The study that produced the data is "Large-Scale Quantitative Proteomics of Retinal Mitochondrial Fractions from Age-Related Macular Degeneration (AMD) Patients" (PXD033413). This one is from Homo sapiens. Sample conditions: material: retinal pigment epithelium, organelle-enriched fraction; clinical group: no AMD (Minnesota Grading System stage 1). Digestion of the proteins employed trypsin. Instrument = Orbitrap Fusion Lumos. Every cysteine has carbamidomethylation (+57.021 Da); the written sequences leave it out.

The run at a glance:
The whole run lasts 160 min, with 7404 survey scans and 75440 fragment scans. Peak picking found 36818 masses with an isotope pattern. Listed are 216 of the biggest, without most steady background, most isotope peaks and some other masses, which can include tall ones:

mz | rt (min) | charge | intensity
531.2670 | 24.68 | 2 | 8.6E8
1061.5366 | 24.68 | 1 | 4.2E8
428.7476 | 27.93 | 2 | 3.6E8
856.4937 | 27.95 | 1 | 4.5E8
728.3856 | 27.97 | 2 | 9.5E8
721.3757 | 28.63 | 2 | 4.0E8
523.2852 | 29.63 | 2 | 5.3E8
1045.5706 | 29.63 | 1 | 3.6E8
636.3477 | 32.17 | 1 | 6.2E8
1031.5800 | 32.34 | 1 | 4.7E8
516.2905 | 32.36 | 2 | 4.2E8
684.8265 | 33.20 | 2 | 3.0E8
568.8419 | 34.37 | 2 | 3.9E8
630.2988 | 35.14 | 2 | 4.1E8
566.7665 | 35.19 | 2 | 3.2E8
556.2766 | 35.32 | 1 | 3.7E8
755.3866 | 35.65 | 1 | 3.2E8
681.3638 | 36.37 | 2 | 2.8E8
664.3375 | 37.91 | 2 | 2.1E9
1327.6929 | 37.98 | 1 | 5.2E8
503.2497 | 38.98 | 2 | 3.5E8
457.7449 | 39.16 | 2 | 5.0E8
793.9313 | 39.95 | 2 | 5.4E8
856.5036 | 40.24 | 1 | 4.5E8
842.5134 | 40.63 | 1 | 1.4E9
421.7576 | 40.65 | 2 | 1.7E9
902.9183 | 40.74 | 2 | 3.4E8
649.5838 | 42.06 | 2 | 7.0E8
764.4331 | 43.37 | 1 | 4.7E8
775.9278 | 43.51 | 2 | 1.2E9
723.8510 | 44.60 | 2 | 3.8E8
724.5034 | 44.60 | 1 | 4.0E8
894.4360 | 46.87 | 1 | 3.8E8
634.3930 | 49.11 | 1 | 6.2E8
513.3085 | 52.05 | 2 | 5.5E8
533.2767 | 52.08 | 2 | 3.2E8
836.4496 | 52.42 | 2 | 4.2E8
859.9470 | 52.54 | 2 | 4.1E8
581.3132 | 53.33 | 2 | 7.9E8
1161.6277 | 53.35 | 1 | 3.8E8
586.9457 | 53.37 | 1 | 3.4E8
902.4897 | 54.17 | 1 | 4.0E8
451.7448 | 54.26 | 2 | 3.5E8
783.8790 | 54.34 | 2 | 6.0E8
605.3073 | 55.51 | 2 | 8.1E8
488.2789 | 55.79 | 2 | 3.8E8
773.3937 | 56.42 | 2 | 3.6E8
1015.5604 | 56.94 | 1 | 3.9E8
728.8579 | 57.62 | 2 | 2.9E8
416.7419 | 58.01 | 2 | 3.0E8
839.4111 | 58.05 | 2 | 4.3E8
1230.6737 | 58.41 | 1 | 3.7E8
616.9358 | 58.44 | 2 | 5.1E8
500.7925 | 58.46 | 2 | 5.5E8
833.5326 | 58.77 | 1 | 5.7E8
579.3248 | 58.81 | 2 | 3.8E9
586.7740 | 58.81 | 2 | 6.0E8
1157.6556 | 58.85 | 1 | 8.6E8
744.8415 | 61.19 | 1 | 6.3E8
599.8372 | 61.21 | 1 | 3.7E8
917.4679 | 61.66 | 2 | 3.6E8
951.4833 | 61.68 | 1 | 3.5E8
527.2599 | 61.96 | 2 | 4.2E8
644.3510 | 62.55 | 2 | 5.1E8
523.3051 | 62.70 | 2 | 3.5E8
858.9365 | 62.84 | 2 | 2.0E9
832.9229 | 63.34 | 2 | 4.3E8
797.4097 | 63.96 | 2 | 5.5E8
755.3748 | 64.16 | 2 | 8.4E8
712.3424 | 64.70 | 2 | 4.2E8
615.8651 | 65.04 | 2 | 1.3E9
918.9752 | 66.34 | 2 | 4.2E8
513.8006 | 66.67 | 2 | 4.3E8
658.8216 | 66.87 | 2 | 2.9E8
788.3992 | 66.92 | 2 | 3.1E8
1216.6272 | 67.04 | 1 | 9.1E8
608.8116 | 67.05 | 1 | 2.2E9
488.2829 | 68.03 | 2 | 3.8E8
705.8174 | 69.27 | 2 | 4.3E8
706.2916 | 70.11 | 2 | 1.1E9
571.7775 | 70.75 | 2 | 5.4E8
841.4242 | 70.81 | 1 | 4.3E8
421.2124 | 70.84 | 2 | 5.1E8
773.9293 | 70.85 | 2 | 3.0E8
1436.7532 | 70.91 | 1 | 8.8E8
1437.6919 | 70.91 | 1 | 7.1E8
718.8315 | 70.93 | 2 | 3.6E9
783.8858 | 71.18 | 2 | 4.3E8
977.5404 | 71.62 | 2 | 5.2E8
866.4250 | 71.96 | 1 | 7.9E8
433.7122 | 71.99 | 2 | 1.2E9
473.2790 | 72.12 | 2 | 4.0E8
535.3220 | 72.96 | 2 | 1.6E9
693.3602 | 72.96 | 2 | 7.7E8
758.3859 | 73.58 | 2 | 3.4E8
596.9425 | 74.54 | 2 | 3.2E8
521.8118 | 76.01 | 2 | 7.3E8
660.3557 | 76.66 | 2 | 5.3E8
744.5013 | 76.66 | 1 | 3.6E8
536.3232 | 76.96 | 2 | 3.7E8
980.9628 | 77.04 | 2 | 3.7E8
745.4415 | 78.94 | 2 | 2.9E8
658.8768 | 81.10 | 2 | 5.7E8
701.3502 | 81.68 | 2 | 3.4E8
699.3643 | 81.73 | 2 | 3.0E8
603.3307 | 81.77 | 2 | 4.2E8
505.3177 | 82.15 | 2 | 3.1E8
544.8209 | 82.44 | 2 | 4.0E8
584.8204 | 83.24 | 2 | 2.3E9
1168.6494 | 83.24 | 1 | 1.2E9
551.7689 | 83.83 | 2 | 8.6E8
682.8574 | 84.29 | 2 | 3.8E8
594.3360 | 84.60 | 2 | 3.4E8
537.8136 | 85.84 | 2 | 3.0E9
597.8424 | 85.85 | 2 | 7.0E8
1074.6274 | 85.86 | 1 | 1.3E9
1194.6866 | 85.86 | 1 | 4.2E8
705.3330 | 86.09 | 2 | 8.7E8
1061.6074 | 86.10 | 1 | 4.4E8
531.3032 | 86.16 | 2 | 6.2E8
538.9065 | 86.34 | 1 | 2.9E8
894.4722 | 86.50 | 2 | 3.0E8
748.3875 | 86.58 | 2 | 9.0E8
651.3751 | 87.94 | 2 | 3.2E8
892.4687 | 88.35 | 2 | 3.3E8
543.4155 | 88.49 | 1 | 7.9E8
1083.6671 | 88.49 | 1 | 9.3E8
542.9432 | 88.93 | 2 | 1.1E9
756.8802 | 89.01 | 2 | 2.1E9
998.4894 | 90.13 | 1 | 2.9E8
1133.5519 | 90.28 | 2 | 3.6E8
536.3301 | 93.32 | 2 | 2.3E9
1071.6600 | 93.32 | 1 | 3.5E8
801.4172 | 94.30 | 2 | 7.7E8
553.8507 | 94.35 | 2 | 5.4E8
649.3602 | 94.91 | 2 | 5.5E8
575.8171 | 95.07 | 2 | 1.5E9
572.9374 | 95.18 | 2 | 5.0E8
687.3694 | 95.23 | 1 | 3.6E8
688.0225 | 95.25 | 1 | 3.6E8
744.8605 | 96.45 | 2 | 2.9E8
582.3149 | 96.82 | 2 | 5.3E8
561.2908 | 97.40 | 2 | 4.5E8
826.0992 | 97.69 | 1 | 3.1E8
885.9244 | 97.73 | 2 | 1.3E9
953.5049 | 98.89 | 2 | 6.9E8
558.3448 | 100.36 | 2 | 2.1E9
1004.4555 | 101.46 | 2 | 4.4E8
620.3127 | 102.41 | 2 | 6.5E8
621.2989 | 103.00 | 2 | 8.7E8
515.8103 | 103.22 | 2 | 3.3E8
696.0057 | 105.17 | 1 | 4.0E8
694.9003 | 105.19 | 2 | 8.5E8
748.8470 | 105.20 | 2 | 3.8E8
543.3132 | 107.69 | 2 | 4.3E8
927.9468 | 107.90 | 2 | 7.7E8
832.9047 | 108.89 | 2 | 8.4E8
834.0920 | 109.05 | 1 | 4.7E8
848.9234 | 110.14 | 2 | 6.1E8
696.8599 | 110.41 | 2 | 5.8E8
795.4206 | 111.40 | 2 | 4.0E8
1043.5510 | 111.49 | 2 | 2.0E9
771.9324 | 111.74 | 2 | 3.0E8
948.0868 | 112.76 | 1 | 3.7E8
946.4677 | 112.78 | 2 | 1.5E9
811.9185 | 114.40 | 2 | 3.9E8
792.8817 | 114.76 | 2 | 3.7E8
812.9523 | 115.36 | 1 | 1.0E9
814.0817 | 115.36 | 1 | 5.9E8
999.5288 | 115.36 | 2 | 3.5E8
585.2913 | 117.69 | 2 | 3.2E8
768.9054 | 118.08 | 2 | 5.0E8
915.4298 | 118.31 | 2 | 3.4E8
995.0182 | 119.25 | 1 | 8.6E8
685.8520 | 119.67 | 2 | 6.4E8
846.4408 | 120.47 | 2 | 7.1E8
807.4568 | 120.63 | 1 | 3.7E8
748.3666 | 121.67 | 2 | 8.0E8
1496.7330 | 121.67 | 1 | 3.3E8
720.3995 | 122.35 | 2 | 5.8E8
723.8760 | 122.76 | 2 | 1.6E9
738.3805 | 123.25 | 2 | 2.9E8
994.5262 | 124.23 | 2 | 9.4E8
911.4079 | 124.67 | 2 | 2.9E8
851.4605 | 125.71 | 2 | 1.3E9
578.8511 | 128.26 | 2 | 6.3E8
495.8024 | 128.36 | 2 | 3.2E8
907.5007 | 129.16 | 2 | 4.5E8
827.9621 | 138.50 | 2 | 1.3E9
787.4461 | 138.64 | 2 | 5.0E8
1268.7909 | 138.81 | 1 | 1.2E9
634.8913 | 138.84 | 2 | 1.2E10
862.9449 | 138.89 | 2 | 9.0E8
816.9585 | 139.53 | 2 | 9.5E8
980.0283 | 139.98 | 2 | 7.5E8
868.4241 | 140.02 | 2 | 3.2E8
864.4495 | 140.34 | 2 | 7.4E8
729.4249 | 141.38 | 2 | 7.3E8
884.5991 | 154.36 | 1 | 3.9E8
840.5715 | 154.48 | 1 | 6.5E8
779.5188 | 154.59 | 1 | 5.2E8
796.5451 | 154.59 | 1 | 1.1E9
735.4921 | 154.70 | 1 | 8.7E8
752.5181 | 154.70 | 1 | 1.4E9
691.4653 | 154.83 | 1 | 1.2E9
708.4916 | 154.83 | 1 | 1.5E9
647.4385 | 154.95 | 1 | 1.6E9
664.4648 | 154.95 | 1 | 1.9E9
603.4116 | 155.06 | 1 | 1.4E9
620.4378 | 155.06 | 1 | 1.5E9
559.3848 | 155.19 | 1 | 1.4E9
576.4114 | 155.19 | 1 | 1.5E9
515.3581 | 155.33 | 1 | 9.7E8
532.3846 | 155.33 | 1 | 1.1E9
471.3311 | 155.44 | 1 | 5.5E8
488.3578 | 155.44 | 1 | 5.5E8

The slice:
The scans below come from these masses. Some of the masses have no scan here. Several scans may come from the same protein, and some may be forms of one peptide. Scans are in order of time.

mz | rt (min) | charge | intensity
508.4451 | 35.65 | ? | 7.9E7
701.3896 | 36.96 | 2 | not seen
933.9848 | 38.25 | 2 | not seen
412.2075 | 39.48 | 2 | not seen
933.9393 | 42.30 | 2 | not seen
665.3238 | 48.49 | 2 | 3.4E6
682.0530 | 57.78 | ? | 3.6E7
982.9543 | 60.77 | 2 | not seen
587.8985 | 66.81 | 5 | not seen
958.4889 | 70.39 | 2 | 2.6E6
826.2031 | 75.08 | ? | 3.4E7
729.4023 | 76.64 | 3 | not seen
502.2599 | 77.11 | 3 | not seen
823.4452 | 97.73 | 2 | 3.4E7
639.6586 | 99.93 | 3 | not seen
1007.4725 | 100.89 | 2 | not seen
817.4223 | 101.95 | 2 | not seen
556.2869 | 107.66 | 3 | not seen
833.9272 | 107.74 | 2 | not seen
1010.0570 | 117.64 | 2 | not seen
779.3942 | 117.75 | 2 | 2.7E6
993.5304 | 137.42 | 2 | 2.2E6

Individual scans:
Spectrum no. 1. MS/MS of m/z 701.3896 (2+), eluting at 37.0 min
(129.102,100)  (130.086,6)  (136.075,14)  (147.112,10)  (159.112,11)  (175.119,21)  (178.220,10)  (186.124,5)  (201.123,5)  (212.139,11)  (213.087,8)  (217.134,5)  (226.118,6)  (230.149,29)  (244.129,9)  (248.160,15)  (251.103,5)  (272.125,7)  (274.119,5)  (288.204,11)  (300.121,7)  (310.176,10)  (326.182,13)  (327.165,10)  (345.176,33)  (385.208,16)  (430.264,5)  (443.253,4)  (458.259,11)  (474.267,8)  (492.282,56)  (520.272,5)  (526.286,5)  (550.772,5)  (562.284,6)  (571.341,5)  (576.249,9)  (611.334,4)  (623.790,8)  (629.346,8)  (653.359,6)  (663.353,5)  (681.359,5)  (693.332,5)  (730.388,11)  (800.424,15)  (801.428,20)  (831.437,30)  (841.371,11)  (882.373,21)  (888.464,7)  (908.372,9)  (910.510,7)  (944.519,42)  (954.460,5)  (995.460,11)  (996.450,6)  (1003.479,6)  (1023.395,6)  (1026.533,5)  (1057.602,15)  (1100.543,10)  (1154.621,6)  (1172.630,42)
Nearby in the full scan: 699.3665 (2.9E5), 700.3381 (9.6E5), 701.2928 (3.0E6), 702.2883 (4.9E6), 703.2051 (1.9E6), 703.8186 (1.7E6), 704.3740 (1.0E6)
Proposed peptides:
1) TKDILTTHPFTK | 0.99
Peak annotations:
147.112 → y1
248.160 → y2
492.282 → y4
629.346 → y5
730.388 → y6
831.437 → y7
944.519 → y8
1057.602 → y9
1172.630 → y10
230.149 → b2
345.176 → b3
458.259 → b4
571.341 → b5
1154.621 → b10
129.102 → y1-H2O
130.086 → y1-NH3
474.267 → y4-H2O
611.334 → y5-H2O
212.139 → b2-H2O
327.165 → b3-H2O
430.264 → a4
244.129 → int(KD)
443.253 → int(DILT)

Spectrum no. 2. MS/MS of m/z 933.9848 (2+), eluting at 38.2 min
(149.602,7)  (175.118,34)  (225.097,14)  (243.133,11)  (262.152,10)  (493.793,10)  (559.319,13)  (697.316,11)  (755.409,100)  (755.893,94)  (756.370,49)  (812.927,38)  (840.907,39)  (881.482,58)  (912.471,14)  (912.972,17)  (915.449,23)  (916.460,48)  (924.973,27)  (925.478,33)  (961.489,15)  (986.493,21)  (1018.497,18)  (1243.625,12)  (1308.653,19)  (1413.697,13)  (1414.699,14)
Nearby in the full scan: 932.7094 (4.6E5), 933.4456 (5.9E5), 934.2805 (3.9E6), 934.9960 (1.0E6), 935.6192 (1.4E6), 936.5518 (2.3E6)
Proposed peptides:
1) IEDSTGLNRPGPAPLSSR | 0.90
Peak annotations:
175.118 → y1
262.152 → y2
559.319 → y5
881.482 → y9
755.409 → y15^2
812.927 → y16^2
243.133 → b2
986.493 → b9
1308.653 → b13
924.973 → precursor-H2O^2
925.478 → precursor-NH3^2

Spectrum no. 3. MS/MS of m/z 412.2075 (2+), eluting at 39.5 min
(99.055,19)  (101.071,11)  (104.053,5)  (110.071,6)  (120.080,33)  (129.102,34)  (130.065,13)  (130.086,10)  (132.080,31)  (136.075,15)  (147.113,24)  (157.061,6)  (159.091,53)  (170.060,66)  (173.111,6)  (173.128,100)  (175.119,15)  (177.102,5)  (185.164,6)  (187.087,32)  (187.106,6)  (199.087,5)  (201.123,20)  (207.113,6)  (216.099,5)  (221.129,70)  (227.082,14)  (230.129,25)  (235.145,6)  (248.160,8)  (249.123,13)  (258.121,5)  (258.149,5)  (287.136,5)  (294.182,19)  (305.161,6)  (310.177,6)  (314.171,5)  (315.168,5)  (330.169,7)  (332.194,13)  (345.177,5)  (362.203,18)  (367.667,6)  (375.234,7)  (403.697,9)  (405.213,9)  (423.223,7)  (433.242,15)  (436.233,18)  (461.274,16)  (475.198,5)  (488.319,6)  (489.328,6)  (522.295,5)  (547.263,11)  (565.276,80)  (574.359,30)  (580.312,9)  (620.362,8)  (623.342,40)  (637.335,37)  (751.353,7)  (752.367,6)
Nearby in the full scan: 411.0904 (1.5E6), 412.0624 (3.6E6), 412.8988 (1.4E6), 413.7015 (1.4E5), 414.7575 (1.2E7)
Proposed peptides:
1) WGFTGQK | 0.99
Peak annotations:
147.113 → y1
332.194 → y3
433.242 → y4
580.312 → y5
637.335 → y6
129.102 → y1-H2O
130.086 → y1-NH3
258.149 → y2-NH3
315.168 → y3-NH3
403.697 → precursor-NH3^2
101.071 → Imm-Q
120.080 → Imm-F
159.091 → Imm-W

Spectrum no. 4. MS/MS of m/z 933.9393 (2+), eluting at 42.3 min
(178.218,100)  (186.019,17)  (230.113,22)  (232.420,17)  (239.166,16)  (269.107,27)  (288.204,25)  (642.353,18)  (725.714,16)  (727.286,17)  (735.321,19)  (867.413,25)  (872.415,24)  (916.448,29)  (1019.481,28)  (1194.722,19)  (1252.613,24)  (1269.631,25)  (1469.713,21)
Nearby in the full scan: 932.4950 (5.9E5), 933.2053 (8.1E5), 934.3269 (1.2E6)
Proposed peptides:
1) MHESLHLFNSICNHK | 0.90
Peak annotations:
872.415 → y7
1019.481 → y8
1269.631 → y10
1469.713 → y12
269.107 → b2
735.321 → b6
1252.613 → y10-NH3

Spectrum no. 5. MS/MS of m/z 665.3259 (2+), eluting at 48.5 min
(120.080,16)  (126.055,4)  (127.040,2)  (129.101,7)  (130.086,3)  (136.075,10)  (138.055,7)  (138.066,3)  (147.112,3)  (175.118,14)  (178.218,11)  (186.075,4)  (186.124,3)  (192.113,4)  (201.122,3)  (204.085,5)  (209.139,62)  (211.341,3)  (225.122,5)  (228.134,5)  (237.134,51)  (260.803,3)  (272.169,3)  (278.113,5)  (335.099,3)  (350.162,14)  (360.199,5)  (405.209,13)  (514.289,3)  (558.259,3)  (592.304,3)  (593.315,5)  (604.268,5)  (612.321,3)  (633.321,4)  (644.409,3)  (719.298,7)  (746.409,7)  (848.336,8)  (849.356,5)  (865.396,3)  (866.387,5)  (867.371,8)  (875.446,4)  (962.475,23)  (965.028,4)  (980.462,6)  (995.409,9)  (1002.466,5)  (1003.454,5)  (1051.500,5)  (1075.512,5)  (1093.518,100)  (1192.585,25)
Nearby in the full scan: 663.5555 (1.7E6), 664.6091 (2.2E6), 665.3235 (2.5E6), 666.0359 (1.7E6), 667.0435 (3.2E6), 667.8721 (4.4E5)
Proposed peptides:
1) HVMSELLDTER | 0.99
Peak annotations:
175.118 → y1
405.209 → y3
633.321 → y5
746.409 → y6
875.446 → y7
962.475 → y8
1093.518 → y9
1192.585 → y10
237.134 → b2
1075.512 → y9-H2O
350.162 → b3-H2O
209.139 → a2

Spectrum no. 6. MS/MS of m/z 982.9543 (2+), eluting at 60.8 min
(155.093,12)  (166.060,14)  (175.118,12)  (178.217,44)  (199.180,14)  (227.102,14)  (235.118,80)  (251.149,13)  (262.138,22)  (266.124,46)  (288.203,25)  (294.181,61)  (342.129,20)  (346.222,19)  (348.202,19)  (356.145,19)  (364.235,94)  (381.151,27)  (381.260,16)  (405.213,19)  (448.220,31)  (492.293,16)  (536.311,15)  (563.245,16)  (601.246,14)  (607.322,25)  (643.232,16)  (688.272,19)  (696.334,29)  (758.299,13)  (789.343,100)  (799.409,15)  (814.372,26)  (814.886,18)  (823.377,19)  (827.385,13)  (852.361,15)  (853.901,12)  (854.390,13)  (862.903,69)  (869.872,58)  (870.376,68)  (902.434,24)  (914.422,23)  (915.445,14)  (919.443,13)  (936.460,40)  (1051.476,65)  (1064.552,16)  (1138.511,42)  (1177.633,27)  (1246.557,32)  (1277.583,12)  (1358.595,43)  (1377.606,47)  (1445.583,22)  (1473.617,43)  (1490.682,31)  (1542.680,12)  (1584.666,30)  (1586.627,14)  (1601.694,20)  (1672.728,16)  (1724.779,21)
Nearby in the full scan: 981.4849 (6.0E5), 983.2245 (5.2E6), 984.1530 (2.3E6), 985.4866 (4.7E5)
Proposed peptides:
1) IIHQDGYSPEECLEFK | 0.99
Peak annotations:
294.181 → y2
536.311 → y4
696.334 → y5
1051.476 → y8
1138.511 → y9
1358.595 → y11
1473.617 → y12
1601.694 → y13
869.872 → y14^2
364.235 → b3
492.293 → b4
607.322 → b5
914.422 → b8
1542.680 → b13
405.213 → y3-H2O
1584.666 → y13-NH3
346.222 → b3-H2O
199.180 → a2
356.145 → int(PEE)
381.151 → int(HQD)
758.299 → int(PEECLE)
870.376 → y14^2 iso1
Likely also present: IKPHLMSQELPEDWDK (2+), giving y2 262.138, y3 448.220, y4 563.245, y6 789.343, b9 1064.552, b10 1177.633, y10 1246.557, y11 1377.606, y12 1490.682

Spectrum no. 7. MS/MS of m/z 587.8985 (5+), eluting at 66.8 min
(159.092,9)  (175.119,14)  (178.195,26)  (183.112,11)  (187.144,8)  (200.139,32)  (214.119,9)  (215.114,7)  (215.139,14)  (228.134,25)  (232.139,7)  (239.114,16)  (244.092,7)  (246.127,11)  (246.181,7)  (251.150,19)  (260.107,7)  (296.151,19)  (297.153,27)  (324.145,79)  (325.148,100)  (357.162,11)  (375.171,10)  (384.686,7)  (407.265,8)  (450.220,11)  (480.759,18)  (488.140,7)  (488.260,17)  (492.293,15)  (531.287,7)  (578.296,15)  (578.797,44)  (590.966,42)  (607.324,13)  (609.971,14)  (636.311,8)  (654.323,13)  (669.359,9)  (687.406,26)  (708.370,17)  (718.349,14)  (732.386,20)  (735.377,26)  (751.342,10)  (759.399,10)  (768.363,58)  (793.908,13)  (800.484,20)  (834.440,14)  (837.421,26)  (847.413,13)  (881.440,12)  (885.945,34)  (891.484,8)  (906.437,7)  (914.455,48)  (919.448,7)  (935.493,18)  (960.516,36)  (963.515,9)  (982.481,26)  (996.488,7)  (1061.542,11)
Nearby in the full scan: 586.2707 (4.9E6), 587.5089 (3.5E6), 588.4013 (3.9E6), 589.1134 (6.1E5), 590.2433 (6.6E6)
Proposed peptides:
1) LHSTSQNINLGPSGNPHAKPTDFDFLK | 0.90
Peak annotations:
407.265 → y3
669.359 → y5
982.481 → y8
708.370 → y12^2
793.908 → y14^2
837.421 → y15^2
885.945 → y16^2
590.966 → y16^3
914.455 → y17^2
609.971 → y17^3
251.150 → b2
654.323 → b6
768.363 → b7
384.686 → b7^2
881.440 → b8
636.311 → b6-H2O
751.342 → b7-NH3

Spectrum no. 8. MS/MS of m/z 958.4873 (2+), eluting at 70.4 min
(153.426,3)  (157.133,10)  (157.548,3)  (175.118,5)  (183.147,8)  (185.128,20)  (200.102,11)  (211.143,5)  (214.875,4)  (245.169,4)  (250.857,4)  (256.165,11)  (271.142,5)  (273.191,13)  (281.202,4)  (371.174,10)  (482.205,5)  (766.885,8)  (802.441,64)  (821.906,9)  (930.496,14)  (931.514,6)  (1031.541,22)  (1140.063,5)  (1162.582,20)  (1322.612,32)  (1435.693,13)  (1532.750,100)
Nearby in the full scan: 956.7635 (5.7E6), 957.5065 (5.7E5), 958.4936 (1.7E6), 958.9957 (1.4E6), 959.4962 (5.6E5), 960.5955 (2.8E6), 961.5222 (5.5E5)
Proposed peptides:
1) LAAQPLCMTQPTASGTLR | 0.99
Peak annotations:
175.118 → y1
802.441 → y8
930.496 → y9
1031.541 → y10
1162.582 → y11
1322.612 → y12
1435.693 → y13
1532.750 → y14
766.885 → y14^2
185.128 → b2
256.165 → b3
821.906 → y15-H2O^2
157.133 → a2
183.147 → int(PL-CO)
200.102 → int(AQ)
211.143 → int(PL)
371.174 → int(PLC)

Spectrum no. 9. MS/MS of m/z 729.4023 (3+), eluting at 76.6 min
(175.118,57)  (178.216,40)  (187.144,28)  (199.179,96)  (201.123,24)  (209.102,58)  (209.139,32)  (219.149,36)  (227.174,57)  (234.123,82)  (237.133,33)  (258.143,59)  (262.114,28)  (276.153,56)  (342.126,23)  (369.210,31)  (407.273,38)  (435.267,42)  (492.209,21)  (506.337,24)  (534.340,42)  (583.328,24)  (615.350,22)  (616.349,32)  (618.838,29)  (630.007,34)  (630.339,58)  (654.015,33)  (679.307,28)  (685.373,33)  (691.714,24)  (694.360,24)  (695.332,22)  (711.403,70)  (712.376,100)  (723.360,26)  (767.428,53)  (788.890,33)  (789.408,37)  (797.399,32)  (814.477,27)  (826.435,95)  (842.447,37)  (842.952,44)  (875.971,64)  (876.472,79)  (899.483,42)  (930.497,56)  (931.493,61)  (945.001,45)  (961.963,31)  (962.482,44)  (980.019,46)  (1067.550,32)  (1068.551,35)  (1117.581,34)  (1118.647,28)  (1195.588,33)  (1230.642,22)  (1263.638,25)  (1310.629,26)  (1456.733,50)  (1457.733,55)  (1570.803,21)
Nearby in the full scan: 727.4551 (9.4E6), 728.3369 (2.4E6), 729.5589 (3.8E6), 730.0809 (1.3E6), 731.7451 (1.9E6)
Proposed peptides:
1) LLAHVTLELQHYHQLLEK at M+1 | 0.80
2) LLAHVTLELQ[+0.9840]HYHQLLEK | 0.05
Peak annotations (best match):
276.153 → y2
767.428 → y6
930.497 → y7
1067.550 → y8
826.435 → y13^2
875.971 → y14^2
630.007 → y15^3
980.019 → y16^2
227.174 → b2
435.267 → b4
534.340 → b5
1118.647 → b10
842.447 → b14^2
258.143 → y2-H2O
199.179 → a2
407.273 → a4
506.337 → a5
630.339 → y15^3 iso1
842.952 → b14^2 iso1
876.472 → y14^2 iso1
931.493 → y7 iso1
1068.551 → y8 iso1

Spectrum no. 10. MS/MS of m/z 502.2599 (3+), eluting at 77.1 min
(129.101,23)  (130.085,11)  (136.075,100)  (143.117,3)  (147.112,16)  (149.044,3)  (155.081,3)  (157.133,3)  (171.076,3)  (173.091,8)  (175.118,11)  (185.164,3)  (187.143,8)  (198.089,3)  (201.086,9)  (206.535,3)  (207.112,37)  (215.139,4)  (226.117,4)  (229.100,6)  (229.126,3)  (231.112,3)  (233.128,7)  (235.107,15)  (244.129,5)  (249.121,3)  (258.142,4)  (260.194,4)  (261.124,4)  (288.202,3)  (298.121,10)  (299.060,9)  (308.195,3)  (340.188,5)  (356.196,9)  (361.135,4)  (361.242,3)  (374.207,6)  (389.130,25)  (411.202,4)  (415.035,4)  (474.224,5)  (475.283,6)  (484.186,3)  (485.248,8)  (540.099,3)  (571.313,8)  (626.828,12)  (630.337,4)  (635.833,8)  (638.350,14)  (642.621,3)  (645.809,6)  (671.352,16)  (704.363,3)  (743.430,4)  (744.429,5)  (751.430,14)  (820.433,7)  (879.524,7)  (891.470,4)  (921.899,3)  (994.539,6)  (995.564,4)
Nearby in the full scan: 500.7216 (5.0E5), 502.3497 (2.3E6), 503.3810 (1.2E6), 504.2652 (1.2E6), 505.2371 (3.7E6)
Proposed peptides:
1) YAEFDKLYNTLK | 0.99
Peak annotations:
147.112 → y1
260.194 → y2
361.242 → y3
475.283 → y4
638.350 → y5
751.430 → y6
879.524 → y7
571.313 → y9^2
635.833 → y10^2
671.352 → y11^2
235.107 → b2
129.101 → y1-H2O
130.085 → y1-NH3
626.828 → y10-H2O^2
207.112 → a2
173.091 → int(AE-CO)
187.143 → int(TL-CO)
201.086 → int(AE)
215.139 → int(TL)
244.129 → int(DK)
136.075 → Imm-Y

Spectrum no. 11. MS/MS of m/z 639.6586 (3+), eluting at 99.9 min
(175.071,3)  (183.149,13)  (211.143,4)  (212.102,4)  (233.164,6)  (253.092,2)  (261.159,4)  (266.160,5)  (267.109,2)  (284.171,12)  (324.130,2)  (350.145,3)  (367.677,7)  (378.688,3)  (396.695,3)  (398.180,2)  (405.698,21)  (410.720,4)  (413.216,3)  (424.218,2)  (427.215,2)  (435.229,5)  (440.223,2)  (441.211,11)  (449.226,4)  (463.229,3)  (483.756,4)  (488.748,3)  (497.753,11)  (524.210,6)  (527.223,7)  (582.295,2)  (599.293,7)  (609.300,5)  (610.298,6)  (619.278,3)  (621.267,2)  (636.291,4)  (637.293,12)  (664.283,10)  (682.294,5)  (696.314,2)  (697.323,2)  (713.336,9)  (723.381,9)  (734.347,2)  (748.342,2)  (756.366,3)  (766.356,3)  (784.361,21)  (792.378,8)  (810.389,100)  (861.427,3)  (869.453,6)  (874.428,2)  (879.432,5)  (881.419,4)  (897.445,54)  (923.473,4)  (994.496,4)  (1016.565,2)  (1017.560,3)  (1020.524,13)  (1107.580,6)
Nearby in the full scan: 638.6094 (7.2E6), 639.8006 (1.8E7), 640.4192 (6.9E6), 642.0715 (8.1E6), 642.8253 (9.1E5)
Proposed peptides: no reliable match

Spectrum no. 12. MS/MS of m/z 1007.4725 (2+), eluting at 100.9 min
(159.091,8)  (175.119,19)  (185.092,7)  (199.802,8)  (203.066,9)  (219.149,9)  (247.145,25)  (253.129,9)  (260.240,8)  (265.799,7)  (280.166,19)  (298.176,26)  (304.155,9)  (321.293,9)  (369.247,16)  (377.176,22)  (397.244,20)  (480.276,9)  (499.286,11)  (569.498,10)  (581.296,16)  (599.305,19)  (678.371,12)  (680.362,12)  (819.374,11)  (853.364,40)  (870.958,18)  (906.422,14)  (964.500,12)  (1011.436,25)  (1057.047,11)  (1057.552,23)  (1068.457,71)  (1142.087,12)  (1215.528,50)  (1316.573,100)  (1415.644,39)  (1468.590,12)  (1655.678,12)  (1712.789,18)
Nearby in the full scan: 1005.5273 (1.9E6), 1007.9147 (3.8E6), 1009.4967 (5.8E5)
Proposed peptides:
1) SDVPSLVTFGGTPYTDSDR | 0.99
Peak annotations:
175.119 → y1
377.176 → y3
853.364 → y7
1011.436 → y9
1068.457 → y10
1215.528 → y11
1316.573 → y12
1415.644 → y13
1712.789 → y16
203.066 → b2
599.305 → b6
581.296 → b6-H2O
680.362 → b7-H2O
185.092 → int(PS)
280.166 → int(PSL-H2O)
298.176 → int(PSL)
397.244 → int(VPSL)

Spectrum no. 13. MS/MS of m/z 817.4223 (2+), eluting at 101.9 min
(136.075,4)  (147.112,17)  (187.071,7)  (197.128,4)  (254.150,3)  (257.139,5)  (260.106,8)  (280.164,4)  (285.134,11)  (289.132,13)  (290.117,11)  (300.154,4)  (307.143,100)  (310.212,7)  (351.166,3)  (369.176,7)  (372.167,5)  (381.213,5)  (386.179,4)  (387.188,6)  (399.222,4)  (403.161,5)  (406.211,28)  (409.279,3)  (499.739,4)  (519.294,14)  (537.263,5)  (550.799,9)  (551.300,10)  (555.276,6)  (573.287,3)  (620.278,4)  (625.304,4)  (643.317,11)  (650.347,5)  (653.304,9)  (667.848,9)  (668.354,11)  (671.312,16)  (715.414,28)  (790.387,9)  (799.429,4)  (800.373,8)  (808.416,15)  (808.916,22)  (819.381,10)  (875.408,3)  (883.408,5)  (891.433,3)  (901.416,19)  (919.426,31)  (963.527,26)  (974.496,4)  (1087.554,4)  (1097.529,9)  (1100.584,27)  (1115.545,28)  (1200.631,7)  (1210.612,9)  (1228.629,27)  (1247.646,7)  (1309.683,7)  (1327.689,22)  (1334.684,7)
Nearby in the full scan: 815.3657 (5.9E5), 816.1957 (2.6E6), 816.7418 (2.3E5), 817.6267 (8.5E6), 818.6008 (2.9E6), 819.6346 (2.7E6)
Proposed peptides:
1) EGISFHFTPVLVCK | 0.99
Peak annotations:
147.112 → y1
307.143 → y2
406.211 → y3
519.294 → y4
715.414 → y6
963.527 → y8
1100.584 → y9
550.799 → y9^2
1247.646 → y10
1334.684 → y11
667.848 → y11^2
187.071 → b2
300.154 → b3
387.188 → b4
671.312 → b6
919.426 → b8
1115.545 → b10
1228.629 → b11
1327.689 → b12
289.132 → y2-H2O
290.117 → y2-NH3
799.429 → y7-NH3
369.176 → b4-H2O
653.304 → b6-H2O
800.373 → b7-H2O
901.416 → b8-H2O
499.739 → b9-H2O^2
1097.529 → b10-H2O
1210.612 → b11-H2O
1309.683 → b12-H2O
643.317 → a6
891.433 → a8
1087.554 → a10
1200.631 → a11
808.416 → precursor-H2O^2
808.916 → precursor-NH3^2
197.128 → int(PV)
257.139 → int(FH-CO)
260.106 → int(VC)
285.134 → int(FH)
310.212 → int(PVL)
372.167 → int(SFH)
386.179 → int(HFT)
409.279 → int(PVLV)
551.300 → y9^2 iso1
668.354 → y11^2 iso1

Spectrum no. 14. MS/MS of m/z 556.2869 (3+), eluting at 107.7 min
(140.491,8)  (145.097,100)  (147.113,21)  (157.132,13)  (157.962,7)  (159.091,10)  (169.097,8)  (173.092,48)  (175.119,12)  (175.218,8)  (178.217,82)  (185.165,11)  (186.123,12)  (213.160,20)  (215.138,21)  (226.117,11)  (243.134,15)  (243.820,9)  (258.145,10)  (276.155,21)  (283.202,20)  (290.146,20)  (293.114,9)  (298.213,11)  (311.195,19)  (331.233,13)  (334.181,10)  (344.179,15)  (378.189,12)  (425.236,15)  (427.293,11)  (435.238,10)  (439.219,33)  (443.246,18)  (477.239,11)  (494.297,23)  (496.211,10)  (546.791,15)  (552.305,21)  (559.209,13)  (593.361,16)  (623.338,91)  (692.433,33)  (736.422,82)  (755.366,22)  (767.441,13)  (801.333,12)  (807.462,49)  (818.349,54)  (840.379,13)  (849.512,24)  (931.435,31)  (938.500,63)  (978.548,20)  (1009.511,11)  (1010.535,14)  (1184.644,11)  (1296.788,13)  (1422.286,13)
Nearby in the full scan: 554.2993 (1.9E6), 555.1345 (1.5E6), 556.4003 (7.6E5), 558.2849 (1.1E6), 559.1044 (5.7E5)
Proposed peptides:
1) MKDWQEIIALYEK | 0.99
Peak annotations:
147.113 → y1
276.155 → y2
439.219 → y3
552.305 → y4
623.338 → y5
736.422 → y6
849.512 → y7
978.548 → y8
818.349 → b6
931.435 → b7
258.145 → y2-H2O
298.213 → int(IIA)
159.091 → Imm-W

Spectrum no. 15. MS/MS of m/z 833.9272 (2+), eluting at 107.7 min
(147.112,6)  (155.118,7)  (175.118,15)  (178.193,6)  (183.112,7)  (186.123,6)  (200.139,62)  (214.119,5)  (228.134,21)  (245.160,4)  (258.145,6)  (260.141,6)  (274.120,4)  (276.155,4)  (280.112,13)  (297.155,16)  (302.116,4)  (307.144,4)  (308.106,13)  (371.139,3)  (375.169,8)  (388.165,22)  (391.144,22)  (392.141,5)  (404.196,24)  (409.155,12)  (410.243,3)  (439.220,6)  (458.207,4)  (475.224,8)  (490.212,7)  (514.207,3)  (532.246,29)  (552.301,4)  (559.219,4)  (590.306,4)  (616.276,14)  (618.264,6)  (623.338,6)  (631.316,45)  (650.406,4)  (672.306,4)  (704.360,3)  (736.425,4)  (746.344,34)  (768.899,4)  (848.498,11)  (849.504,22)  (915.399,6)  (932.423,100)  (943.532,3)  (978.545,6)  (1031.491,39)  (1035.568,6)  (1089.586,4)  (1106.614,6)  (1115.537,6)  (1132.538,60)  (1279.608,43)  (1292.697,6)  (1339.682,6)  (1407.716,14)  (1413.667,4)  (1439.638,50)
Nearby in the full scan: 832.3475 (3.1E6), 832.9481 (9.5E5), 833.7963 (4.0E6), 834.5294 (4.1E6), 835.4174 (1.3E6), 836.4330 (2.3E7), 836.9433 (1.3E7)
Same neutral mass as scan 14, at another charge and at about the same time. The peaks in common include scan 14's y1, y2, y3, y4, y5, y6, y7 and y8.
Proposed peptides:
1) MKDWQEIIALYEK | 0.90
Peak annotations:
147.112 → y1
276.155 → y2
439.220 → y3
552.301 → y4
623.338 → y5
736.425 → y6
849.504 → y7
978.545 → y8
1106.614 → y9
1292.697 → y10
1407.716 → y11
704.360 → y11^2
260.141 → b2
375.169 → b3
1115.537 → b9
258.145 → y2-H2O
1089.586 → y9-NH3
Likely also present: NICFTVWDVGGQDR (2+), giving y1 175.118, b2 228.134, b3 388.165, y4 475.224, y5 532.246, y6 631.316, y7 746.344, y8 932.423, y9 1031.491, y10 1132.538, y11 1279.608, y12 1439.638

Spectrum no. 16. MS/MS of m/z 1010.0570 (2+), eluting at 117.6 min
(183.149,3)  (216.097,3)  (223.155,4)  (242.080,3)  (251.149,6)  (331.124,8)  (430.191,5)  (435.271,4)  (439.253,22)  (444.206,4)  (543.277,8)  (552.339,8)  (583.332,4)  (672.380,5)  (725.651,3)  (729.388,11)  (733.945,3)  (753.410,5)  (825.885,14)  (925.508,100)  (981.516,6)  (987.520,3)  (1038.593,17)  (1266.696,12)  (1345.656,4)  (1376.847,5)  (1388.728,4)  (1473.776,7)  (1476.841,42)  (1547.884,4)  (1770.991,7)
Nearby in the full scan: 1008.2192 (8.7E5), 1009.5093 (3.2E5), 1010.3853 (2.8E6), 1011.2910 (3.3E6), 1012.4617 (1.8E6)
Proposed peptides:
1) VLDSGAPIK[+100.0160]IPVGPETLGR | 0.40
2) none of these | 0.60
Peak annotations:
729.388 → y7
925.508 → y9
1038.593 → y10
1266.696 → y11
1476.841 → y13
1547.884 → y14
543.277 → b6
753.410 → b8
981.516 → b9
216.097 → int(SGA)
331.124 → int(DSGA)
439.253 → int(PIK[+100.0160])
552.339 → int(PIK[+100.0160]I)

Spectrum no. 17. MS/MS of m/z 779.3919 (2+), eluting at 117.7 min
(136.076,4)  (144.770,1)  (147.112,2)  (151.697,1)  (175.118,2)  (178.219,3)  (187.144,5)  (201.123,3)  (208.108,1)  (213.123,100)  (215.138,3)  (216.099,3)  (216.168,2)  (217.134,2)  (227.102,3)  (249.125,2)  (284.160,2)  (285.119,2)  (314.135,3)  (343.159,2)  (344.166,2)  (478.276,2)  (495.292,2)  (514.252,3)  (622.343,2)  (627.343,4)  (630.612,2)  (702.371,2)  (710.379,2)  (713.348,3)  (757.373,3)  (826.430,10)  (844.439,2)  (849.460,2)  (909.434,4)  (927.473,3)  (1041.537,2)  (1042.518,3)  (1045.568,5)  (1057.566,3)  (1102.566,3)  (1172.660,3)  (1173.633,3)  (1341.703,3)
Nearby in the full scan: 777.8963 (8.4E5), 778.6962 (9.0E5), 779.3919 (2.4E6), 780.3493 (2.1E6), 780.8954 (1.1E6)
Proposed peptides:
1) GAAPESSLITFEAAPP | 0.85
2) none of these | 0.15
Peak annotations:
213.123 → y2
284.160 → y3
1045.568 → y10
713.348 → b8
826.430 → b9
927.473 → b10
187.144 → int(IT-CO)
201.123 → int(SL)
215.138 → int(IT)
227.102 → int(PE)
249.125 → int(TF)
314.135 → int(PES)
514.252 → int(PESSL)

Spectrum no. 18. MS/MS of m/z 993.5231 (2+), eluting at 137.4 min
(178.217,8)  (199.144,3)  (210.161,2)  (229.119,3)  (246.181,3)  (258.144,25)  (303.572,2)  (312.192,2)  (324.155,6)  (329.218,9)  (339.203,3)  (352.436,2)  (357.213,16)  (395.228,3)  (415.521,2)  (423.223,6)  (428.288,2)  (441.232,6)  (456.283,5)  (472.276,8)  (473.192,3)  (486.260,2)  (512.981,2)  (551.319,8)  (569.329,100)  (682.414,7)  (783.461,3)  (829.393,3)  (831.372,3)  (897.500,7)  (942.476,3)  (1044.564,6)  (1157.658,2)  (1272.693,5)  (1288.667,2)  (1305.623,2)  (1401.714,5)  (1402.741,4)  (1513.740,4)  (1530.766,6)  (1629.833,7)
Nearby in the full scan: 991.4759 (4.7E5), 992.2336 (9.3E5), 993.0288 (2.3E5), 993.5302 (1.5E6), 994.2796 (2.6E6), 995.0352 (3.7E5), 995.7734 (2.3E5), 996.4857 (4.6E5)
Proposed peptides:
1) SGLVVEEDLFNTLPPEVK | 0.99
Peak annotations:
246.181 → y2
472.276 → y4
569.329 → y5
682.414 → y6
783.461 → y7
897.500 → y8
1044.564 → y9
1157.658 → y10
1272.693 → y11
1401.714 → y12
1530.766 → y13
1629.833 → y14
258.144 → b3
357.213 → b4
456.283 → b5
829.393 → b8
942.476 → b9
551.319 → y5-H2O
1513.740 → y13-NH3
339.203 → b4-H2O
329.218 → a4
428.288 → a5
199.144 → int(VV)
229.119 → int(VE)
312.192 → int(TLP)
324.155 → int(PPE)
423.223 → int(PPEV)

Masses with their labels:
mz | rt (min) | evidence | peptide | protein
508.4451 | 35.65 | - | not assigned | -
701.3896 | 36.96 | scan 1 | TKDILTTHPFTK | MYO7A
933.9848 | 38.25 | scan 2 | IEDSTGLNRPGPAPLSSR | TCF25
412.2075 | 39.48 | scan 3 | WGFTGQK | UGGT1
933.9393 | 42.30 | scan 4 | MHESLHLFNSICNHK | GNAT2 (or a close relative)
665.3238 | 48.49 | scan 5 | HVMSELLDTER | MCF2L
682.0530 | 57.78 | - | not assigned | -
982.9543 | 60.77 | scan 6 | IIHQDGYSPEECLEFK | GNAT2
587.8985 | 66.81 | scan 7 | LHSTSQNINLGPSGNPHAKPTDFDFLK | SGK3
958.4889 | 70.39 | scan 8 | LAAQPLCMTQPTASGTLR | RTKN
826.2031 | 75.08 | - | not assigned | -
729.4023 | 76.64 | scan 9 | LLAHVTLELQHYHQLLEK at M+1 (uncertain) | MARS1
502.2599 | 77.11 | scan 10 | YAEFDKLYNTLK | SGK3
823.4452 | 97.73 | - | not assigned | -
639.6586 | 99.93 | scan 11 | not assigned | -
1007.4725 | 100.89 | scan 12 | SDVPSLVTFGGTPYTDSDR | KLHL26
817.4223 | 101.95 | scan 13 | EGISFHFTPVLVCK | ADPGK
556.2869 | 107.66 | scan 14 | MKDWQEIIALYEK | CDK5RAP3
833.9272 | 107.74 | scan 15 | MKDWQEIIALYEK | CDK5RAP3
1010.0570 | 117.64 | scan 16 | VLDSGAPIK[+100.0160]IPVGPETLGR (only a guess) | ATP5F1B, if the peptide is right
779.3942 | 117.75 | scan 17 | GAAPESSLITFEAAPP | TMEM115
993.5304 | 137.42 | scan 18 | SGLVVEEDLFNTLPPEVK | LRRC8A

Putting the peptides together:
- Scans 4 and 6: 2 peptides of Guanine nucleotide-binding protein G(t) subunit alpha-2 (GNAT2, P19087). These scans cover residues 55-70 and 243-257 of its 354 residues. 1 of the peptides could also come from a close relative.
- Scans 7 and 10: 2 peptides of Serine/threonine-protein kinase Sgk3 (SGK3, Q96BR1). These scans cover residues 51-62 and 140-166 of its 496 residues.